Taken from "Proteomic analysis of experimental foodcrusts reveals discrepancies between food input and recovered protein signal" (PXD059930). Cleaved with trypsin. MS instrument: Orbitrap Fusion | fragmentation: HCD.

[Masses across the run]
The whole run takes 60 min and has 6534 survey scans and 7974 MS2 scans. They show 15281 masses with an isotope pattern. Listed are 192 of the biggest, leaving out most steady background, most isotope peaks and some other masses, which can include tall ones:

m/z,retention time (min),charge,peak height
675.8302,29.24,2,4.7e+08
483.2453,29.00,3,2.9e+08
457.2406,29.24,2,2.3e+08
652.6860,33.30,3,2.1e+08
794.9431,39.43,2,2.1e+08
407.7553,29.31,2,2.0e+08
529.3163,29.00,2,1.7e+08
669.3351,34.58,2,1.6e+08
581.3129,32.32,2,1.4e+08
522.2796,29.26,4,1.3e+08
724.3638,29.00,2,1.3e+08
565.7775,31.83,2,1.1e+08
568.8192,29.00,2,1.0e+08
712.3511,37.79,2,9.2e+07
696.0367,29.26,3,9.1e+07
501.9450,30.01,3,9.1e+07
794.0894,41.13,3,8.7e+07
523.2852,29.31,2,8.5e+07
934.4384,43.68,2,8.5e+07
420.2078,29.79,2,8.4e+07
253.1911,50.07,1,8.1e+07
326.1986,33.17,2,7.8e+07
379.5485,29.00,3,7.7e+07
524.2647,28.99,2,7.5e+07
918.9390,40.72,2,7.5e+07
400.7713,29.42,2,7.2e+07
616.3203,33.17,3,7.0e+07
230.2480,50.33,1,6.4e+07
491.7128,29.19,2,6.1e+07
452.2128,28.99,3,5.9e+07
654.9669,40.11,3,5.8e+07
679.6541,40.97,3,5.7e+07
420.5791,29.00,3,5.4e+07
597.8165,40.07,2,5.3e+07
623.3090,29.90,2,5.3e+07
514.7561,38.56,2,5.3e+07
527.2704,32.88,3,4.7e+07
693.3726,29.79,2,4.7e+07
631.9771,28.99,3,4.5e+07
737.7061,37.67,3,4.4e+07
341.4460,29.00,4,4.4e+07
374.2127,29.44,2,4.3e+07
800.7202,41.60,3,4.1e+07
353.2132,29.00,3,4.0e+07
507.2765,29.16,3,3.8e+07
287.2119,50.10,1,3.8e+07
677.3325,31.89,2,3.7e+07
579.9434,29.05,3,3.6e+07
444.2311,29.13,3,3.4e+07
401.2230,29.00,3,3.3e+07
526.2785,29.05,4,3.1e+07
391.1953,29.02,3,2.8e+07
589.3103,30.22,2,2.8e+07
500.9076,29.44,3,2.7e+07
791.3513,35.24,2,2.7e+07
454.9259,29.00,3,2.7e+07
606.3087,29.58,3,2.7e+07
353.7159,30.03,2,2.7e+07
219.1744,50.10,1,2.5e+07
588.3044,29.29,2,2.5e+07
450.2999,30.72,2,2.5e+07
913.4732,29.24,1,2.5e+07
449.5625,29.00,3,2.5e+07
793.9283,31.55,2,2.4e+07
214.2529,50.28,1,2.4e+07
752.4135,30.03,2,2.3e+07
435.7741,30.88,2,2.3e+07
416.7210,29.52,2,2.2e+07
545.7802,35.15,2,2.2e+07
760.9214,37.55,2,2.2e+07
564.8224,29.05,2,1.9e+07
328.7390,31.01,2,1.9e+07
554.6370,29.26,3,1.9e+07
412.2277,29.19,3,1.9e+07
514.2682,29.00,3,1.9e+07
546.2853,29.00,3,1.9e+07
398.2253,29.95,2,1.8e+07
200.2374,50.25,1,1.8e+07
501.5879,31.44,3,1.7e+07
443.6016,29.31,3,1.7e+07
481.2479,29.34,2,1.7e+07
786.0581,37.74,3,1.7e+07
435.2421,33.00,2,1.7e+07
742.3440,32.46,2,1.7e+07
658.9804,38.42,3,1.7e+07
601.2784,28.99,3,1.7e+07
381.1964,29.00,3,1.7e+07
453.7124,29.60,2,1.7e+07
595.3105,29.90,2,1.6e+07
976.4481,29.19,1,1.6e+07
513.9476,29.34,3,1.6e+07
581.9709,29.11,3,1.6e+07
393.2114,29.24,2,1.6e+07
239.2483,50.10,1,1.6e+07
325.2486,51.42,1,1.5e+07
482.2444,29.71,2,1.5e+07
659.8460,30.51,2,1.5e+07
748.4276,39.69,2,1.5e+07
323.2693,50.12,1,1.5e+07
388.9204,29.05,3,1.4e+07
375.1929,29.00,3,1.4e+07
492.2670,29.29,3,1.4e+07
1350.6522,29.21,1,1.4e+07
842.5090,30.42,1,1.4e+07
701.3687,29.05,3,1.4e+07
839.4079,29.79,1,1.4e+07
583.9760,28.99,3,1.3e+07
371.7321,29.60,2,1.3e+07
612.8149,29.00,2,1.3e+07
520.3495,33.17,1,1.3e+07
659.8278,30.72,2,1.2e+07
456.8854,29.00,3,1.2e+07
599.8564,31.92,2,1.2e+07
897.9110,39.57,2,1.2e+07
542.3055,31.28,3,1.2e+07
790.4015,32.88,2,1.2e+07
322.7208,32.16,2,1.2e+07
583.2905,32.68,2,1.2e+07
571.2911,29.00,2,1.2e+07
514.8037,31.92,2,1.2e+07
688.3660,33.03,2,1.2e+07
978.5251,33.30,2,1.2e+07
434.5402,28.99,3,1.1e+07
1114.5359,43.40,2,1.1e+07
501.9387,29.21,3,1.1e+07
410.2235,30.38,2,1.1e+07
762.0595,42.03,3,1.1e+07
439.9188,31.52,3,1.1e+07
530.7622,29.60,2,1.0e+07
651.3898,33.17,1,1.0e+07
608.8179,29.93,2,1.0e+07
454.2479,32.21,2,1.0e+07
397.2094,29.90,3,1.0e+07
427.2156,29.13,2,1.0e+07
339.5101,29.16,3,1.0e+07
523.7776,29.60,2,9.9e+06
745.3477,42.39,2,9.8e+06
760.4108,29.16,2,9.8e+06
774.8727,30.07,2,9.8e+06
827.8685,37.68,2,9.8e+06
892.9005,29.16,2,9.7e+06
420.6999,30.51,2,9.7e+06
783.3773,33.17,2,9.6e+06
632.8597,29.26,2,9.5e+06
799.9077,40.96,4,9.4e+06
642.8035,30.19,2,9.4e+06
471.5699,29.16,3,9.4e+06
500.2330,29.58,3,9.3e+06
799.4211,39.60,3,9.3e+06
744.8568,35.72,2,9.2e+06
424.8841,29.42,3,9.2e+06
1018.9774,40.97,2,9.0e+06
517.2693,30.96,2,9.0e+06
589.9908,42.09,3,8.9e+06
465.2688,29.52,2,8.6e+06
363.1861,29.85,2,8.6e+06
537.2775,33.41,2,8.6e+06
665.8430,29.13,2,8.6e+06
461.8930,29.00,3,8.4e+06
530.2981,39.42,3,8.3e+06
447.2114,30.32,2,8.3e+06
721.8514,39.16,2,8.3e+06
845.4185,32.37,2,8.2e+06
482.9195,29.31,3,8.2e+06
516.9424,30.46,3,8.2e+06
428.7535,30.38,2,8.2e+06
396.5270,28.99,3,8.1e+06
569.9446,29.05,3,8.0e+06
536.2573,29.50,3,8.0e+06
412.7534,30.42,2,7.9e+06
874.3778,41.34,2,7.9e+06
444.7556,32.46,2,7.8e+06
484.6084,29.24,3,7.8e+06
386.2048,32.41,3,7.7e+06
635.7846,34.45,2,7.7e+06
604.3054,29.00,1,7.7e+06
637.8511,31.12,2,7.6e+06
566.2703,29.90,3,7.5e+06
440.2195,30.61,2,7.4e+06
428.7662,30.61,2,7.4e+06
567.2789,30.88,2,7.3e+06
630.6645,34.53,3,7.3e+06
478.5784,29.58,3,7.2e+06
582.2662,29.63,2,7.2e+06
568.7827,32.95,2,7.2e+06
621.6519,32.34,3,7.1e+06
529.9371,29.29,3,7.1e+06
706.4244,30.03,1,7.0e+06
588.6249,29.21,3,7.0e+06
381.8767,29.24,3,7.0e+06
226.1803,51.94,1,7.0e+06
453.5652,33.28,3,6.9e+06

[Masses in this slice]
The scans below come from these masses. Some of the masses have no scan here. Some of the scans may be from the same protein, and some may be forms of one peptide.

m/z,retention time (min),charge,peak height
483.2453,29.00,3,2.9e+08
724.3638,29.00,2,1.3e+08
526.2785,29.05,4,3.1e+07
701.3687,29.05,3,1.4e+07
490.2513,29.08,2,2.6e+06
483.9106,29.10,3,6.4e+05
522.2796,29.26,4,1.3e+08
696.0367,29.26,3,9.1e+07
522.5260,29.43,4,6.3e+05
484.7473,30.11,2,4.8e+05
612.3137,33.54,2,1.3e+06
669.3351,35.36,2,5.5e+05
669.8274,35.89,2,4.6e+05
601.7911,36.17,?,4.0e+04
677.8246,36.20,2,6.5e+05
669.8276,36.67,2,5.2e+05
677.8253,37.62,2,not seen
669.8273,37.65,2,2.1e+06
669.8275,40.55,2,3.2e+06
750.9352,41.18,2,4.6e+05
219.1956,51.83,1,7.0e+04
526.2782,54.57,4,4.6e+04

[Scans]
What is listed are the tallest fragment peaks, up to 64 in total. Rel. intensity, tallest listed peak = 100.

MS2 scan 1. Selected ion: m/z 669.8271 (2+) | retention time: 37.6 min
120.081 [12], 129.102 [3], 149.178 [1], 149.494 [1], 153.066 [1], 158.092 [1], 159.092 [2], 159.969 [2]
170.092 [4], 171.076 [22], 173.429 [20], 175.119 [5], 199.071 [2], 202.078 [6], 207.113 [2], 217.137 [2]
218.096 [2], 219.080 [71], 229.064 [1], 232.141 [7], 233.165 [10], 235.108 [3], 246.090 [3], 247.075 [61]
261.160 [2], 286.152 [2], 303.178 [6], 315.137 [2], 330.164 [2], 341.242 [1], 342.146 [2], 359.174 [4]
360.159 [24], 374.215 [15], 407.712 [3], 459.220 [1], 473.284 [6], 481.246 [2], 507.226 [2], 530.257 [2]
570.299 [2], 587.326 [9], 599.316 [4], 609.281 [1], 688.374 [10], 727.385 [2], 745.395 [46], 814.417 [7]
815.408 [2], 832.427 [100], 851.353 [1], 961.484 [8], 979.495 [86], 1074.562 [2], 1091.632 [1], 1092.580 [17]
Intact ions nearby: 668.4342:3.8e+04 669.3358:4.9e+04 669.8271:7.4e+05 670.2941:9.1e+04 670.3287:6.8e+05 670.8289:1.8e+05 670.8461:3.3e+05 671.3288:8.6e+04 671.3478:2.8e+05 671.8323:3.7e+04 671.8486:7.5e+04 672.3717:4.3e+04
Interpretation: N(deam)MLFSGTNVAAGR
Estimated probability: 0.98
Protein: Calcium-transporting ATPase (atp2a1l, A0A1S3NFL1, Salmo salar)
Explained peaks:
y(1)	175.119
y(2)	232.141
y(3)	303.178
y(4)	374.215
y(5)	473.284
y(6)	587.326
y(7)	688.374
y(8)	745.395
y(9)	832.427
y(10)	979.495
y(11)	1092.580
b(2)	247.075
b(3)	360.159
b(4)	507.226
y(1)-NH3	158.092
y(3)-NH3	286.152
y(6)-NH3	570.299
y(8)-H2O	727.385
y(9)-H2O	814.417
y(9)-NH3	815.408
y(9)-H2O^2	407.712
y(10)-H2O	961.484
y(10)-H2O^2	481.246
y(11)-H2O	1074.562
b(2)-H2O	229.064
b(3)-H2O	342.146
a(2)	219.080
internal FS-CO	207.113
internal LF-CO	233.165
internal FS	235.108
internal LF	261.160
F immonium	120.081

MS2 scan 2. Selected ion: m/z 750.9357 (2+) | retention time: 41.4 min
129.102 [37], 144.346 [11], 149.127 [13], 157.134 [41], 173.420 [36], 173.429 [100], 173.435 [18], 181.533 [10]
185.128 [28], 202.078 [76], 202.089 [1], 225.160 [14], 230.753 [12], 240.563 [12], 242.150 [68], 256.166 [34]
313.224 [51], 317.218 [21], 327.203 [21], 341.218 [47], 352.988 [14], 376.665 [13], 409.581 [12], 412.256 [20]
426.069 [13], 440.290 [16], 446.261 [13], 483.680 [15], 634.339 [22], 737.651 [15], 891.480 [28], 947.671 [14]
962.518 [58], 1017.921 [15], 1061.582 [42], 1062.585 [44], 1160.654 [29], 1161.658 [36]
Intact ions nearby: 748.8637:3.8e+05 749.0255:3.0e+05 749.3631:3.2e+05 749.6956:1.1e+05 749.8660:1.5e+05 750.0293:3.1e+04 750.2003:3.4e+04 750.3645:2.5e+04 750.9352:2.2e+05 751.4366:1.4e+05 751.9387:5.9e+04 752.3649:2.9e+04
Interpretation: AIGVVVATGVSTEIGK
Estimated probability: 0.99
Protein: Calcium-transporting ATPase (atp2a1l, A0A1S3NFL1, Salmo salar)
Explained peaks:
y(3)	317.218
y(4)	446.261
y(6)	634.339
y(9)	891.480
y(10)	962.518
y(11)	1061.582
y(12)	1160.654
b(2)	185.128
b(3)	242.150
b(4)	341.218
b(5)	440.290
y(1)-H2O	129.102
a(2)	157.134
a(4)	313.224
internal GVV	256.166
y(11) M+1	1062.585
y(12) M+1	1161.658

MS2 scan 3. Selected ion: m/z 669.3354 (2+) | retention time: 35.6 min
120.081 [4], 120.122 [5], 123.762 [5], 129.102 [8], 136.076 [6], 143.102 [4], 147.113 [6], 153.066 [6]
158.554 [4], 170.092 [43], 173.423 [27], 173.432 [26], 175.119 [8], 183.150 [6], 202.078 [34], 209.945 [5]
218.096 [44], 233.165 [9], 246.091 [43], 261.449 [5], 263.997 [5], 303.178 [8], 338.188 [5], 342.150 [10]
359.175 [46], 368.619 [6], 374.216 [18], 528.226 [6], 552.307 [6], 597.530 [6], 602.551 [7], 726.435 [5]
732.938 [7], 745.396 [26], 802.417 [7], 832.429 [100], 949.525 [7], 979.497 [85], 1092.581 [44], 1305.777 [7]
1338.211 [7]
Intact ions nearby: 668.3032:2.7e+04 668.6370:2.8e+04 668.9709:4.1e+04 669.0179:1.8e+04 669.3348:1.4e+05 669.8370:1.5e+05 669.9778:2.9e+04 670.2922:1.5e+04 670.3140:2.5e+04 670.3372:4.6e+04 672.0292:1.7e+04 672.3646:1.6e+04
Compared with scan 1, this peptide measures about 0.98 Da lighter. Shared peaks include scan 1's y(1), y(3), y(4), y(8), y(9), y(10) and y(11). Shifted by that mass: that scan's b(2) to 246.091, b(3) to 359.175.
Interpretation: NMLFSGTNVAAGR
Estimated probability: 0.99
Protein: Calcium-transporting ATPase (atp2a1l, A0A1S3NFL1, Salmo salar)
Explained peaks:
y(1)	175.119
y(3)	303.178
y(4)	374.216
y(8)	745.396
y(9)	832.429
y(10)	979.497
y(11)	1092.581
b(2)	246.091
b(3)	359.175
b(3)-NH3	342.150
a(2)	218.096
F immonium	120.081

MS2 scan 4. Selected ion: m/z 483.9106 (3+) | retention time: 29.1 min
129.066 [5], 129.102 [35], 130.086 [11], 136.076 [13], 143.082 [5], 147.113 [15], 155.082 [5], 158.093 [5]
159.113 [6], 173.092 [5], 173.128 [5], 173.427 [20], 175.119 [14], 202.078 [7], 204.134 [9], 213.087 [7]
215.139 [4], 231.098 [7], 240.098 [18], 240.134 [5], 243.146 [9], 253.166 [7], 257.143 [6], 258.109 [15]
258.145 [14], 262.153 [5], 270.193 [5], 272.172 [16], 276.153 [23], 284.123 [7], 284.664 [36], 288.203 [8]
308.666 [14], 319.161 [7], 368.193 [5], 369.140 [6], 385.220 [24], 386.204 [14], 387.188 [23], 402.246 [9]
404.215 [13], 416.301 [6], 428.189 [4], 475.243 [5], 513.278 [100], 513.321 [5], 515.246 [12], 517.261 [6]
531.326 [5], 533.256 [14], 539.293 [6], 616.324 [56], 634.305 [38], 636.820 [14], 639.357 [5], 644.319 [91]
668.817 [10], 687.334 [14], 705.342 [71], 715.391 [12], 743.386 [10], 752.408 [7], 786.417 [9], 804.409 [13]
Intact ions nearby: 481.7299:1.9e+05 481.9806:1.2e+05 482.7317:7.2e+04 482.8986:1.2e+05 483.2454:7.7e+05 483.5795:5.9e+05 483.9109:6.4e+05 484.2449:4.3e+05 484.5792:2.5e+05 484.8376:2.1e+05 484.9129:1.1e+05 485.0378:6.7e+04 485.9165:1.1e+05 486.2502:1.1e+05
Interpretation: IRDQMVATEQEK as its M+2 isotope
Estimated probability: 0.90
Protein: Calcium-transporting ATPase (atp2a1l, A0A1S3NFL1, Salmo salar)
Explained peaks:
y(1)	147.113
y(2)	276.153
y(3)	404.215
y(4)	533.256
y(5)	634.305
y(6)	705.342
y(7)	804.409
b(2)	270.193
b(3)	385.220
b(4)	513.278
b(4)^2	257.143
b(5)	644.319
b(6)	743.386
y(1)-H2O	129.102
y(1)-NH3	130.086
y(2)-H2O	258.145
y(3)-H2O	386.204
y(3)-NH3	387.188
y(4)-H2O	515.246
y(6)-H2O	687.334
b(2)-NH3	253.166
b(3)-NH3	368.193
a(5)	616.324
a(6)	715.391
internal AT-H2O	155.082
internal AT	173.092
internal TE-H2O	213.087
internal TE	231.098
internal EQ-H2O	240.098
internal EQ	258.109

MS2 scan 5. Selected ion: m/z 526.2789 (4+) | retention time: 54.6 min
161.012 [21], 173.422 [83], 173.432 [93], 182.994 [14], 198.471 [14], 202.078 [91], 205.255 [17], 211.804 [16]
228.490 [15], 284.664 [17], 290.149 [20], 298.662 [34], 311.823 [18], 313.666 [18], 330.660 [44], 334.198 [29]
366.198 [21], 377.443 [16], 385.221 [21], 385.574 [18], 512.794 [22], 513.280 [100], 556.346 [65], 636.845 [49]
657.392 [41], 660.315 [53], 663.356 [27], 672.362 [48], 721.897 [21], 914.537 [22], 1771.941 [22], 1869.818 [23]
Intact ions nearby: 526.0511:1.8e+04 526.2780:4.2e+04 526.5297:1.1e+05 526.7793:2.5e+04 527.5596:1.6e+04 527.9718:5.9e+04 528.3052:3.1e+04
Interpretation: IRDQM(ox)VATEQEKTPLQAK
Estimated probability: 0.90
Protein: Calcium-transporting ATPase (atp2a1l, A0A1S3NFL1, Salmo salar)
Explained peaks:
y(5)	556.346
y(6)	657.392
y(8)	914.537
y(11)^2	636.845
y(12)^2	672.362
y(13)^2	721.897
b(3)	385.221
b(4)	513.280
b(5)	660.315
b(5)^2	330.660
y(9)-H2O^2	512.794
y(12)-H2O^2	663.356

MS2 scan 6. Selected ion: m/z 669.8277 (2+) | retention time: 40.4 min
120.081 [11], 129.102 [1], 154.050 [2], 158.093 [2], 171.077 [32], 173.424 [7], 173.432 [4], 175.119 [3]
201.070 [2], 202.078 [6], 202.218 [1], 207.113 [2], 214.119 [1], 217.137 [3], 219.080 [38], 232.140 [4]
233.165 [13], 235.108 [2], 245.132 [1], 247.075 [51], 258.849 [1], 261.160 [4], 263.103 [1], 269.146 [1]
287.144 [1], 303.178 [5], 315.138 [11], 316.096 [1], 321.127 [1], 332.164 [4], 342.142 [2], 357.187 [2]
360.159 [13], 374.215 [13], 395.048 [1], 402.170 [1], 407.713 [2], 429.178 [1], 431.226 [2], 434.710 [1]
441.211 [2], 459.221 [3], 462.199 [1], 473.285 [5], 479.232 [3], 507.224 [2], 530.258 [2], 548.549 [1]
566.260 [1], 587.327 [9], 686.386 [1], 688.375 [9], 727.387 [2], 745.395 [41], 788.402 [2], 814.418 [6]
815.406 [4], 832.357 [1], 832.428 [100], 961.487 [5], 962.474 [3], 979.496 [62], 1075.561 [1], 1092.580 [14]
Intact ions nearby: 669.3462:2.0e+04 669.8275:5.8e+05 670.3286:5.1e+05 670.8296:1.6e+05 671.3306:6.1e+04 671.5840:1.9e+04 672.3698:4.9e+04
The same precursor as scan 1, but 3 min later. The peaks in common include scan 1's y(4), y(5), y(6), y(7), y(8), y(9), y(10) and y(11).
Interpretation: N(deam)MLFSGTNVAAGR
Estimated probability: 0.99
Protein: Calcium-transporting ATPase (atp2a1l, A0A1S3NFL1, Salmo salar)
Explained peaks:
y(1)	175.119
y(2)	232.140
y(3)	303.178
y(4)	374.215
y(5)	473.285
y(6)	587.327
y(7)	688.375
y(8)	745.395
y(9)	832.428
y(10)	979.496
y(11)	1092.580
b(2)	247.075
b(3)	360.159
b(4)	507.224
y(1)-NH3	158.093
y(4)-NH3	357.187
y(8)-H2O	727.387
y(9)-H2O	814.418
y(9)-NH3	815.406
y(9)-H2O^2	407.713
y(10)-H2O	961.487
y(10)-NH3	962.474
y(11)-NH3	1075.561
a(2)	219.080
a(3)	332.164
a(4)	479.232
internal FS-CO	207.113
internal NV	214.119
internal ML-CO	217.137
internal LF-CO	233.165
internal FS	235.108
internal ML	245.132
internal LF	261.160
F immonium	120.081

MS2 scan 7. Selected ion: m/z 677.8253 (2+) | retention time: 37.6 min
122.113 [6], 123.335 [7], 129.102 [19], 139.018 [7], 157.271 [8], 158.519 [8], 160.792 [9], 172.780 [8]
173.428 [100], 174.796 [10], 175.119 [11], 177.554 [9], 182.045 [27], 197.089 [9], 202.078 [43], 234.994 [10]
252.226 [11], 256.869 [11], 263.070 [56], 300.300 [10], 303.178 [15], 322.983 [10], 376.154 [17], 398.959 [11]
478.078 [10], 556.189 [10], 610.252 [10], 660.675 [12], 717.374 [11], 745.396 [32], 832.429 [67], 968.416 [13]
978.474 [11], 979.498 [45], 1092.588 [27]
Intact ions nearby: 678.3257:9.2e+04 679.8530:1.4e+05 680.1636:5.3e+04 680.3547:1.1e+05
Against scan 6, the neutral mass is about 16.00 Da heavier. Recurring here: scan 6's y(1), y(3), y(8), y(9), y(10) and y(11). Shifted by that mass: scan 6's b(2) to 263.070, b(3) to 376.154.
Interpretation: N(deam)M(ox)LFSGTNVAAGR
Estimated probability: 0.99
Protein: Calcium-transporting ATPase (atp2a1l, A0A1S3NFL1, Salmo salar)
Explained peaks:
y(1)	175.119
y(3)	303.178
y(8)	745.396
y(9)	832.429
y(10)	979.498
y(11)	1092.588
b(2)	263.070
b(3)	376.154
b(5)	610.252

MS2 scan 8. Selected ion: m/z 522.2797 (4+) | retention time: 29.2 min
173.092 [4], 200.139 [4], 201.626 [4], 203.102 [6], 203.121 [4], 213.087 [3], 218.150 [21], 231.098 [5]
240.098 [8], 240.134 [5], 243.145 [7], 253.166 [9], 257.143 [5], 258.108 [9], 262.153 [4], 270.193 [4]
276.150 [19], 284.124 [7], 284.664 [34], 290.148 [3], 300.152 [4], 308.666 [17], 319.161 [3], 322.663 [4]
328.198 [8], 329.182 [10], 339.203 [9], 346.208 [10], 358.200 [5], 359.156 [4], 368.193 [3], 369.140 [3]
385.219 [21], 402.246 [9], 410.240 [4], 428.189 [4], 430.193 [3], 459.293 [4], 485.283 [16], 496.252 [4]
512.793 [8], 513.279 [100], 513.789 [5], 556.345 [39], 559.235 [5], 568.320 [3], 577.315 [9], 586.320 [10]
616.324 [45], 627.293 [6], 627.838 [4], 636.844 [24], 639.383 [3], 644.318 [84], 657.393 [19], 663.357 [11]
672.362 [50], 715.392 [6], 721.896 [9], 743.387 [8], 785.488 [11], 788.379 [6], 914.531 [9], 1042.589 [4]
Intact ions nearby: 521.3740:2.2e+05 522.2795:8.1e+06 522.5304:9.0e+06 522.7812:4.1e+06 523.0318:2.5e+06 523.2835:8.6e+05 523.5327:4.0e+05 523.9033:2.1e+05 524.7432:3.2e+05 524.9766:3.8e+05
Relative to scan 5, the neutral mass is about 16.00 Da lighter. The peaks in common include scan 5's b(3), b(4), y(5), y(6), y(8), y(11)^2, y(12)^2 and y(13)^2. Shifted by that mass, divided by the ion's charge: scan 5's b(5) to 644.318, b(5)^2 to 322.663.
Interpretation: IRDQMVATEQEKTPLQAK
Estimated probability: 0.99
Protein: Calcium-transporting ATPase (atp2a1l, A0A1S3NFL1, Salmo salar)
Explained peaks:
y(2)	218.150
y(3)	346.208
y(4)	459.293
y(5)	556.345
y(6)	657.393
y(7)	785.488
y(8)	914.531
y(9)	1042.589
y(10)^2	586.320
y(11)^2	636.844
y(12)^2	672.362
y(13)^2	721.896
b(2)	270.193
b(3)	385.219
b(4)	513.279
b(4)^2	257.143
b(5)	644.318
b(5)^2	322.663
b(6)	743.387
y(2)-H2O	200.139
y(3)-H2O	328.198
y(3)-NH3	329.182
y(6)-H2O	639.383
y(9)-H2O^2	512.793
y(10)-H2O^2	577.315
y(11)-H2O^2	627.838
y(12)-H2O^2	663.357
b(2)-NH3	253.166
b(3)-NH3	368.193
b(4)-NH3	496.252
b(5)-NH3	627.293
a(4)	485.283
a(5)	616.324
a(6)	715.392
internal AT	173.092
internal TE-CO	203.102
internal TE-H2O	213.087
internal TE	231.098
internal EQ-H2O	240.098
internal EQ	258.108
internal PLQ	339.203
internal TEQ	359.156
internal PLQA	410.240
internal ATEQ	430.193

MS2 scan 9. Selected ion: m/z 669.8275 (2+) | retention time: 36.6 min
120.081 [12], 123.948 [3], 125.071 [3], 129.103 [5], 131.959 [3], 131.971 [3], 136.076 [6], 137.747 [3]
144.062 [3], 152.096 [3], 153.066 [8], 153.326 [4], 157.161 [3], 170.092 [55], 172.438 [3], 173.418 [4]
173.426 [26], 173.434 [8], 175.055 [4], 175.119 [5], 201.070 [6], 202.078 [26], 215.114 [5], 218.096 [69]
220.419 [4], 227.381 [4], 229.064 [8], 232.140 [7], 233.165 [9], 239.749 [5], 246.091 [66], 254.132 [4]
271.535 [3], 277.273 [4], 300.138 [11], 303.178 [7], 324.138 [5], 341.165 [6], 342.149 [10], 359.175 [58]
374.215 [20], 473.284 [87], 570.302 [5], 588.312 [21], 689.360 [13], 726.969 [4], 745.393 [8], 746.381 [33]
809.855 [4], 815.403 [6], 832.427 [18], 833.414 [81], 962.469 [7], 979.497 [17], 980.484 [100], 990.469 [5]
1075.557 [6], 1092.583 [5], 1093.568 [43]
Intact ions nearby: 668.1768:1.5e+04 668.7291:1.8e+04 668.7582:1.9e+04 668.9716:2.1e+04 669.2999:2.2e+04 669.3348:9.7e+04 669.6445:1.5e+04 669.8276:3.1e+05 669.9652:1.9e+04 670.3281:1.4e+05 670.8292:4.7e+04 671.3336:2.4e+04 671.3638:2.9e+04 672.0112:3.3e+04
Same precursor as scan 6, but 4 min earlier. A modification may sit on another residue here, which would move the fragments between the two sites. Recurring here: scan 6's y(1), y(2), y(3), y(4) and y(5).
Interpretation: NMLFSGTN(deam)VAAGR
Estimated probability: 0.99
Protein: Calcium-transporting ATPase (atp2a1l, A0A1S3NFL1, Salmo salar)
Explained peaks:
y(1)	175.119
y(2)	232.140
y(3)	303.178
y(4)	374.215
y(5)	473.284
y(6)	588.312
y(7)	689.360
y(8)	746.381
y(9)	833.414
y(10)	980.484
y(11)	1093.568
b(2)	246.091
b(3)	359.175
y(2)-NH3	215.114
y(9)-H2O	815.403
y(10)-H2O	962.469
y(11)-H2O	1075.557
b(2)-NH3	229.064
b(3)-H2O	341.165
b(3)-NH3	342.149
a(2)	218.096
F immonium	120.081

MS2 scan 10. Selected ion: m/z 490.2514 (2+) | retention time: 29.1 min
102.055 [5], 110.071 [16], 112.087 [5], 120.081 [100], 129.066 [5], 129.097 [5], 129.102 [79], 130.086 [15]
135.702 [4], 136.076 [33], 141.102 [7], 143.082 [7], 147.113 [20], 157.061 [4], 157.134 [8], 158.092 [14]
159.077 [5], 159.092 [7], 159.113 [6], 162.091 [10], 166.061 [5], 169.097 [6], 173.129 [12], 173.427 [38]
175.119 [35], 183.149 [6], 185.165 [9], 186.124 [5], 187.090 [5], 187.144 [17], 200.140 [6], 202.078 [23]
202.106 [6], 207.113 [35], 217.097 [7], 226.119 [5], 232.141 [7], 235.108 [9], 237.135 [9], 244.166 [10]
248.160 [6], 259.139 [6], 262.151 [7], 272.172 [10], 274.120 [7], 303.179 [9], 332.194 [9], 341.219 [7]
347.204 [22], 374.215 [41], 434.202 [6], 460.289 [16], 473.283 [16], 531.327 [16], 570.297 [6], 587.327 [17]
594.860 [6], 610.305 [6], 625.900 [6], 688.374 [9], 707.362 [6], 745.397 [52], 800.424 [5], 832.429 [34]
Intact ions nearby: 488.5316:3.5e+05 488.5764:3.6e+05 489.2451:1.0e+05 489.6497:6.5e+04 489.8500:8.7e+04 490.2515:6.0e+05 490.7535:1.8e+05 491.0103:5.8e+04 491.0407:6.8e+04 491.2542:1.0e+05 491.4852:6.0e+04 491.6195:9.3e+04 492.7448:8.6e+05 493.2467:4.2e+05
Relative to scan 3, this peptide measures about 358.17 Da lighter. The peaks in common include scan 3's y(1), y(3), y(4), y(8) and y(9).
Interpretation: FSGTNVAAGR
Estimated probability: 0.99
Protein: Calcium-transporting ATPase (atp2a1l, A0A1S3NFL1, Salmo salar)
Explained peaks:
y(1)	175.119
y(2)	232.141
y(3)	303.179
y(4)	374.215
y(5)	473.283
y(6)	587.327
y(7)	688.374
y(8)	745.397
y(9)	832.429
b(2)	235.108
y(1)-NH3	158.092
y(6)-NH3	570.297
b(2)-H2O	217.097
b(3)-H2O	274.120
a(2)	207.113
internal AG	129.066
internal AA	143.082
internal GT	159.077
R-NH3 immonium	112.087
F immonium	120.081

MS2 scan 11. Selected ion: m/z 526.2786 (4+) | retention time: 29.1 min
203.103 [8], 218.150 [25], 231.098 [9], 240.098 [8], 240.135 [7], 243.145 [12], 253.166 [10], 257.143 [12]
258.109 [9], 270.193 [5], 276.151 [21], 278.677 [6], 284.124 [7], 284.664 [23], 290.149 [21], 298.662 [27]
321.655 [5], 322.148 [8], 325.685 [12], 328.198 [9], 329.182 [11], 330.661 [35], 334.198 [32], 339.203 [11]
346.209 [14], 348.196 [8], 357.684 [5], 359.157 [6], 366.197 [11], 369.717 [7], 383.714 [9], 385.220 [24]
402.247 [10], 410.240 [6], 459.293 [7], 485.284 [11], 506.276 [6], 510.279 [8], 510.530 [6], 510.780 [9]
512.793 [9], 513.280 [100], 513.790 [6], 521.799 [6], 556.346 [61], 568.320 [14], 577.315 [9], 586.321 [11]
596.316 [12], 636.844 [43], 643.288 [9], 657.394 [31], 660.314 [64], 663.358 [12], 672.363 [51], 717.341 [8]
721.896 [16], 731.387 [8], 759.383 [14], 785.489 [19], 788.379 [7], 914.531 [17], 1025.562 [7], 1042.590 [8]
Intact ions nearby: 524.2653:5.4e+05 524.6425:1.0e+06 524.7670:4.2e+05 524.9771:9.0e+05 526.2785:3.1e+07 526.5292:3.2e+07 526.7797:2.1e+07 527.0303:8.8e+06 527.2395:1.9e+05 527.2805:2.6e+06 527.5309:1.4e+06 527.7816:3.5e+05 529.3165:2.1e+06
Same precursor as scan 5, but 26 min earlier. Recurring here: that scan's b(5), b(5)^2, y(5), y(6), y(8), y(11)^2, y(12)^2 and y(13)^2.
Interpretation: IRDQM(ox)VATEQEKTPLQAK
Estimated probability: 0.99
Protein: Calcium-transporting ATPase (atp2a1l, A0A1S3NFL1, Salmo salar)
Explained peaks:
y(2)	218.150
y(3)	346.209
y(4)	459.293
y(5)	556.346
y(5)^2	278.677
y(6)	657.394
y(7)	785.489
y(8)	914.531
y(9)	1042.590
y(9)^2	521.799
y(10)^2	586.321
y(11)^2	636.844
y(12)^2	672.363
y(13)^2	721.896
b(2)	270.193
b(3)	385.220
b(4)	513.280
b(4)^2	257.143
b(5)	660.314
b(5)^2	330.661
b(6)	759.383
y(3)-H2O	328.198
y(3)-NH3	329.182
y(9)-NH3	1025.562
y(9)-H2O^2	512.793
y(10)-H2O^2	577.315
y(12)-H2O^2	663.358
b(2)-NH3	253.166
b(5)-CH4SO	596.316
b(5)-NH3	643.288
b(5)-H2O^2	321.655
b(5)-NH3^2	322.148
a(4)	485.284
a(6)	731.387
precursor-CH4SO^4	510.279
internal TE-CO	203.103
internal TE	231.098
internal EQ-H2O	240.098
internal EQ	258.109
internal PLQ	339.203
internal TEQ	359.157
internal PLQA	410.240
precursor-CH4SO^4 M+1	510.530
precursor-CH4SO^4 M+2	510.780

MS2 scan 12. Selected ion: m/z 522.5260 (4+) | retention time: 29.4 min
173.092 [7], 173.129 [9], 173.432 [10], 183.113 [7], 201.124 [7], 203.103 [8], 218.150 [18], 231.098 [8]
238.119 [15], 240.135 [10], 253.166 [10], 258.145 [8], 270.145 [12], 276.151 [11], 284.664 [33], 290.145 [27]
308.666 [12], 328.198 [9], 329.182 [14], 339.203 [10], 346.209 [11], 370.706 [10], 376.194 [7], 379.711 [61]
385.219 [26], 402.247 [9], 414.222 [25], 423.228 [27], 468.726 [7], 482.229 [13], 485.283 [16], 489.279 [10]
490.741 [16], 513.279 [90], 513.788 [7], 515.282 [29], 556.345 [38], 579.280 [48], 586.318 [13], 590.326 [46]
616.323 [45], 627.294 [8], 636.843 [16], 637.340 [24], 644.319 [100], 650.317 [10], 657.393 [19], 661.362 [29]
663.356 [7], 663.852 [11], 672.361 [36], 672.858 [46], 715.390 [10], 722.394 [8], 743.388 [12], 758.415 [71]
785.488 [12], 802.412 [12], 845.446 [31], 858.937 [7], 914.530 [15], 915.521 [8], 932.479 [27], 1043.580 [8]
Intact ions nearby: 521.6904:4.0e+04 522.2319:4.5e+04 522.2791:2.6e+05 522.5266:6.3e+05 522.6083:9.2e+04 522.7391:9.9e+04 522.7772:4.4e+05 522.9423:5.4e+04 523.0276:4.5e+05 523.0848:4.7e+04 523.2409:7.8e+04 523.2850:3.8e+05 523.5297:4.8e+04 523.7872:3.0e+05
Compared with scan 8, this peptide measures about 0.99 Da heavier. Shared peaks include scan 8's b(5), b(6), y(2), y(3), y(5), y(6), y(7) and y(8). Moved by the same mass, divided by the ion's charge: scan 8's y(9) to 1043.580, y(11)^2 to 637.340, y(12)^2 to 672.858, y(13)^2 to 722.394.
Interpretation: IRDQMVATEQ(deam)EKTPLQAK
Estimated probability: 0.75
Next best: IRDQMVATEQEKTPLQAK as its M+1 isotope, 0.10
The extra dalton could be deamidation or an isotope peak.
Protein: Calcium-transporting ATPase (atp2a1l, A0A1S3NFL1, Salmo salar)
Explained peaks for the leading candidate:
y(2)	218.150
y(3)	346.209
y(5)	556.345
y(6)	657.393
y(7)	785.488
y(8)	914.530
y(9)	1043.580
y(11)^2	637.340
y(12)^2	672.858
y(13)^2	722.394
b(3)	385.219
b(4)	513.279
b(5)	644.319
b(6)	743.388
y(2)-NH3	201.124
y(3)-H2O	328.198
y(3)-NH3	329.182
y(12)-H2O^2	663.852
b(2)-NH3	253.166
b(5)-NH3	627.294
a(4)	485.283
a(5)	616.323
a(6)	715.390
internal PLQ	339.203

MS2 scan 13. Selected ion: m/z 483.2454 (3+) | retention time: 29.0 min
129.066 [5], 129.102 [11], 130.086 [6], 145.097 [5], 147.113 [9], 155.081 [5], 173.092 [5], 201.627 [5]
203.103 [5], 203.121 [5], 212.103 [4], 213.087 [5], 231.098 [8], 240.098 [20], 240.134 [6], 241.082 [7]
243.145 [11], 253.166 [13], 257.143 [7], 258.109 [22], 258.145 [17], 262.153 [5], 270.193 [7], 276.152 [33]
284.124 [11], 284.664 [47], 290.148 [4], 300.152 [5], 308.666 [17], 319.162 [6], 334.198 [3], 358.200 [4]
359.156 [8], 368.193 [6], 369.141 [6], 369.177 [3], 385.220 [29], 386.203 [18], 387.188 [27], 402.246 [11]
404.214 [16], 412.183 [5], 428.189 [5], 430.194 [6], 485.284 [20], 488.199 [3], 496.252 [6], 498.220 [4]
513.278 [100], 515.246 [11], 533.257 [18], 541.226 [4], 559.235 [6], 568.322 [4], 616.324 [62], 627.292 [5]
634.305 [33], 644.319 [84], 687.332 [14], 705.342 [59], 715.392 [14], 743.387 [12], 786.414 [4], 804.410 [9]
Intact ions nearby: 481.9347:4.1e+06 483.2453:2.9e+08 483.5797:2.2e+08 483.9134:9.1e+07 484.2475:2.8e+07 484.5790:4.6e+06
Relative to scan 8, this peptide measures about 638.38 Da lighter. Recurring here: that scan's b(2), b(3), b(4), b(4)^2, b(5) and b(6). Moved by the same mass: that scan's y(7) to 147.113 (y(1) here), y(8) to 276.152 (y(2) here), y(9) to 404.214 (y(3) here).
Interpretation: IRDQMVATEQEK
Estimated probability: 0.99
Protein: Calcium-transporting ATPase (atp2a1l, A0A1S3NFL1, Salmo salar)
Explained peaks:
y(1)	147.113
y(2)	276.152
y(3)	404.214
y(4)	533.257
y(5)	634.305
y(6)	705.342
y(7)	804.410
b(2)	270.193
b(3)	385.220
b(4)	513.278
b(4)^2	257.143
b(5)	644.319
b(6)	743.387
y(1)-H2O	129.102
y(1)-NH3	130.086
y(2)-H2O	258.145
y(3)-H2O	386.203
y(3)-NH3	387.188
y(4)-H2O	515.246
y(6)-H2O	687.332
b(2)-NH3	253.166
b(3)-NH3	368.193
b(4)-NH3	496.252
b(5)-NH3	627.292
a(4)	485.284
a(5)	616.324
a(6)	715.392
internal AT-CO	145.097
internal AT-H2O	155.081
internal AT	173.092
internal TE-CO	203.103
internal TE-H2O	213.087
internal TE	231.098
internal EQ-H2O	240.098
internal EQ	258.109
internal TEQ	359.156
internal ATEQ	430.194
internal TEQE	488.199

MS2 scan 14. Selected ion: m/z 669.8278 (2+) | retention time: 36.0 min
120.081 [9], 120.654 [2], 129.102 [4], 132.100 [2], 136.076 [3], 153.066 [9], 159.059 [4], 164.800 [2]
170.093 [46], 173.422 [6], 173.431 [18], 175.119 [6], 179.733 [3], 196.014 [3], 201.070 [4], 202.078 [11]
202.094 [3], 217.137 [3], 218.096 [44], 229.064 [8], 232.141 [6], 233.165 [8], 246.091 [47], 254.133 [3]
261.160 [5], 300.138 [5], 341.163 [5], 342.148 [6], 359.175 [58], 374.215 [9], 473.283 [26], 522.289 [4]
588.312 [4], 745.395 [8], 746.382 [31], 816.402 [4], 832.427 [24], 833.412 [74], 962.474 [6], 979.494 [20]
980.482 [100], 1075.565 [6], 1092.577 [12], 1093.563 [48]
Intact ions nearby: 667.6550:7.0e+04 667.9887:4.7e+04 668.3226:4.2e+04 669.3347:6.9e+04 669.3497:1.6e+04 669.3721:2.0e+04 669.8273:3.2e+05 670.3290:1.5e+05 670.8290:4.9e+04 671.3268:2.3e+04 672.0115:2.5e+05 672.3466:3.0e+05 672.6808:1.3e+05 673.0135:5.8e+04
The same precursor as scan 6, but 4 min earlier. A modification may sit on another residue here, which would move the fragments between the two sites. Shared peaks include scan 6's y(1), y(2), y(4) and y(5).
Interpretation: NMLFSGTN(deam)VAAGR
Estimated probability: 0.99
Protein: Calcium-transporting ATPase (atp2a1l, A0A1S3NFL1, Salmo salar)
Explained peaks:
y(1)	175.119
y(2)	232.141
y(4)	374.215
y(5)	473.283
y(6)	588.312
y(8)	746.382
y(9)	833.412
y(10)	980.482
y(11)	1093.563
b(2)	246.091
b(3)	359.175
y(10)-H2O	962.474
y(11)-H2O	1075.565
b(2)-NH3	229.064
b(3)-H2O	341.163
b(3)-NH3	342.148
a(2)	218.096
internal LF-CO	233.165
internal LF	261.160
F immonium	120.081

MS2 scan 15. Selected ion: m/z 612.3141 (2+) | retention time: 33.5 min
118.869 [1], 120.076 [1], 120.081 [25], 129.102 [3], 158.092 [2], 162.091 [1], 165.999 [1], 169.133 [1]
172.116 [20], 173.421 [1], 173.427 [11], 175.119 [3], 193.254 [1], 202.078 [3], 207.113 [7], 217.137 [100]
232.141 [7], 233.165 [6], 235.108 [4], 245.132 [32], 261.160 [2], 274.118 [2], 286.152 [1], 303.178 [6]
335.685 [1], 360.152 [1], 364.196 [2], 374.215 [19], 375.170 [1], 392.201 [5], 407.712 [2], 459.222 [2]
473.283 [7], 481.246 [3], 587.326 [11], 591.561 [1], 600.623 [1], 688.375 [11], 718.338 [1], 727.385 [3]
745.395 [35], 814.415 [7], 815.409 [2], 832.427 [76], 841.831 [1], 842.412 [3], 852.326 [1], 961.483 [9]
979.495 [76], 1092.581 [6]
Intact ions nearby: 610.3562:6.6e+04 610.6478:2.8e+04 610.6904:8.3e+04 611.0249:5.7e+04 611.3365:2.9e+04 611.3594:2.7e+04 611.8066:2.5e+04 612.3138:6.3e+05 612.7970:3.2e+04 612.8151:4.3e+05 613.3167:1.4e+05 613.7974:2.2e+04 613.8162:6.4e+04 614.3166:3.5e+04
Relative to scan 3, this peptide measures about 114.04 Da lighter. The peaks in common include scan 3's y(1), y(3), y(4), y(8), y(9), y(10) and y(11). Shifted by that mass: that scan's b(3) to 245.132 (b(2) here).
Interpretation: MLFSGTNVAAGR
Estimated probability: 0.99
Protein: Calcium-transporting ATPase (atp2a1l, A0A1S3NFL1, Salmo salar)
Explained peaks:
y(1)	175.119
y(2)	232.141
y(3)	303.178
y(4)	374.215
y(5)	473.283
y(6)	587.326
y(7)	688.375
y(8)	745.395
y(9)	832.427
y(10)	979.495
y(11)	1092.581
b(2)	245.132
b(3)	392.201
y(1)-NH3	158.092
y(3)-NH3	286.152
y(7)-H2O^2	335.685
y(8)-H2O	727.385
y(8)-H2O^2	364.196
y(9)-H2O	814.415
y(9)-NH3	815.409
y(9)-H2O^2	407.712
y(10)-H2O	961.483
y(10)-H2O^2	481.246
a(2)	217.137
internal FS-CO	207.113
internal LF-CO	233.165
internal FS	235.108
internal LF	261.160
internal SGTN	360.152
F immonium	120.081

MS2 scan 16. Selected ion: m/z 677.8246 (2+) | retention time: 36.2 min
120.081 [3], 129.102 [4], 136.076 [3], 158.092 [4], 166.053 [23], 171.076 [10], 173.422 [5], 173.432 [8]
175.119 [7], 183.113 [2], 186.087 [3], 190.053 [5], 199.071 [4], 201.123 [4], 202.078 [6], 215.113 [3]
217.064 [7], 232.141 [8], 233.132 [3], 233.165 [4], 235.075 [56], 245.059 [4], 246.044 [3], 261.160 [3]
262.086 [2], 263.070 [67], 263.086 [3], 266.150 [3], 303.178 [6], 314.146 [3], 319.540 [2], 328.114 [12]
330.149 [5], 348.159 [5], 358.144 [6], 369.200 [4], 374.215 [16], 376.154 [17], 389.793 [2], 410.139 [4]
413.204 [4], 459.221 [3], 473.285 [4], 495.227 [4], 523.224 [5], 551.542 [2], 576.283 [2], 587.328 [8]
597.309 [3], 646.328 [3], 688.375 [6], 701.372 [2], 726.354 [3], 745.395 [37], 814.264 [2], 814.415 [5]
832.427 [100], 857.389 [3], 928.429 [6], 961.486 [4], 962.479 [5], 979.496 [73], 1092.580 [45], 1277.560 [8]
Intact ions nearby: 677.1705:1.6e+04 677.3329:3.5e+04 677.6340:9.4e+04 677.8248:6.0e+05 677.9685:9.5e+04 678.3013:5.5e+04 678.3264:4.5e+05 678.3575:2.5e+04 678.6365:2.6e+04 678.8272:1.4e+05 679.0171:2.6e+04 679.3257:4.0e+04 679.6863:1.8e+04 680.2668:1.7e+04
The same precursor as scan 7. Recurring here: scan 7's b(2), b(3), y(1), y(3), y(8), y(9), y(10) and y(11).
Interpretation: N(deam)M(ox)LFSGTNVAAGR
Estimated probability: 0.99
Protein: Calcium-transporting ATPase (atp2a1l, A0A1S3NFL1, Salmo salar)
Explained peaks:
y(1)	175.119
y(2)	232.141
y(3)	303.178
y(4)	374.215
y(5)	473.285
y(6)	587.328
y(7)	688.375
y(8)	745.395
y(9)	832.427
y(10)	979.496
y(11)	1092.580
b(2)	263.070
b(3)	376.154
b(4)	523.224
y(1)-NH3	158.092
y(2)-NH3	215.113
y(9)-H2O	814.415
y(10)-H2O	961.486
b(2)-CH4SO	199.071
b(2)-H2O	245.059
b(2)-NH3	246.044
b(3)-H2O	358.144
b(4)-CH4SO	459.221
a(2)	235.075
a(3)	348.159
a(4)	495.227
internal LF-CO	233.165
internal LF	261.160
F immonium	120.081

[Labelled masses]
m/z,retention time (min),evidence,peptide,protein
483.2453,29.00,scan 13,IRDQMVATEQEK,atp2a1l
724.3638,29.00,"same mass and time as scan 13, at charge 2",IRDQMVATEQEK,atp2a1l
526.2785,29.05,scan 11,IRDQM(ox)VATEQEKTPLQAK,atp2a1l
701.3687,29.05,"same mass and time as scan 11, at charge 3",IRDQM(ox)VATEQEKTPLQAK,atp2a1l
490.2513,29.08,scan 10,FSGTNVAAGR,atp2a1l
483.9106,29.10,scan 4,IRDQMVATEQEK as its M+2 isotope,atp2a1l
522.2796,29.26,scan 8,IRDQMVATEQEKTPLQAK,atp2a1l
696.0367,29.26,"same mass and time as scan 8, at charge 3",IRDQMVATEQEKTPLQAK,atp2a1l
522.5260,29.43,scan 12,IRDQMVATEQ(deam)EKTPLQAK (uncertain),atp2a1l
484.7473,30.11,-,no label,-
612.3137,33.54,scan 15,MLFSGTNVAAGR,atp2a1l
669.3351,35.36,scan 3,NMLFSGTNVAAGR,atp2a1l
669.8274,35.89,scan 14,NMLFSGTN(deam)VAAGR,atp2a1l
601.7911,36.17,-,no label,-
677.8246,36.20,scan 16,N(deam)M(ox)LFSGTNVAAGR,atp2a1l
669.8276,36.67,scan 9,NMLFSGTN(deam)VAAGR,atp2a1l
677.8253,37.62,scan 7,N(deam)M(ox)LFSGTNVAAGR,atp2a1l
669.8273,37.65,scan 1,N(deam)MLFSGTNVAAGR,atp2a1l
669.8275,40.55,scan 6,N(deam)MLFSGTNVAAGR,atp2a1l
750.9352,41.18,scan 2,AIGVVVATGVSTEIGK,atp2a1l
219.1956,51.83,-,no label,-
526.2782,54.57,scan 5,IRDQM(ox)VATEQEKTPLQAK,atp2a1l

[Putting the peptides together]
- Scans 1, 2, 3, 4, 5, 6, 7, 8, 9, 10, 11, 12, 13, 14, 15 and 16: 6 peptides of Calcium-transporting ATPase (atp2a1l, A0A1S3NFL1, Salmo salar). These scans cover residues 206-252 of its 993 residues.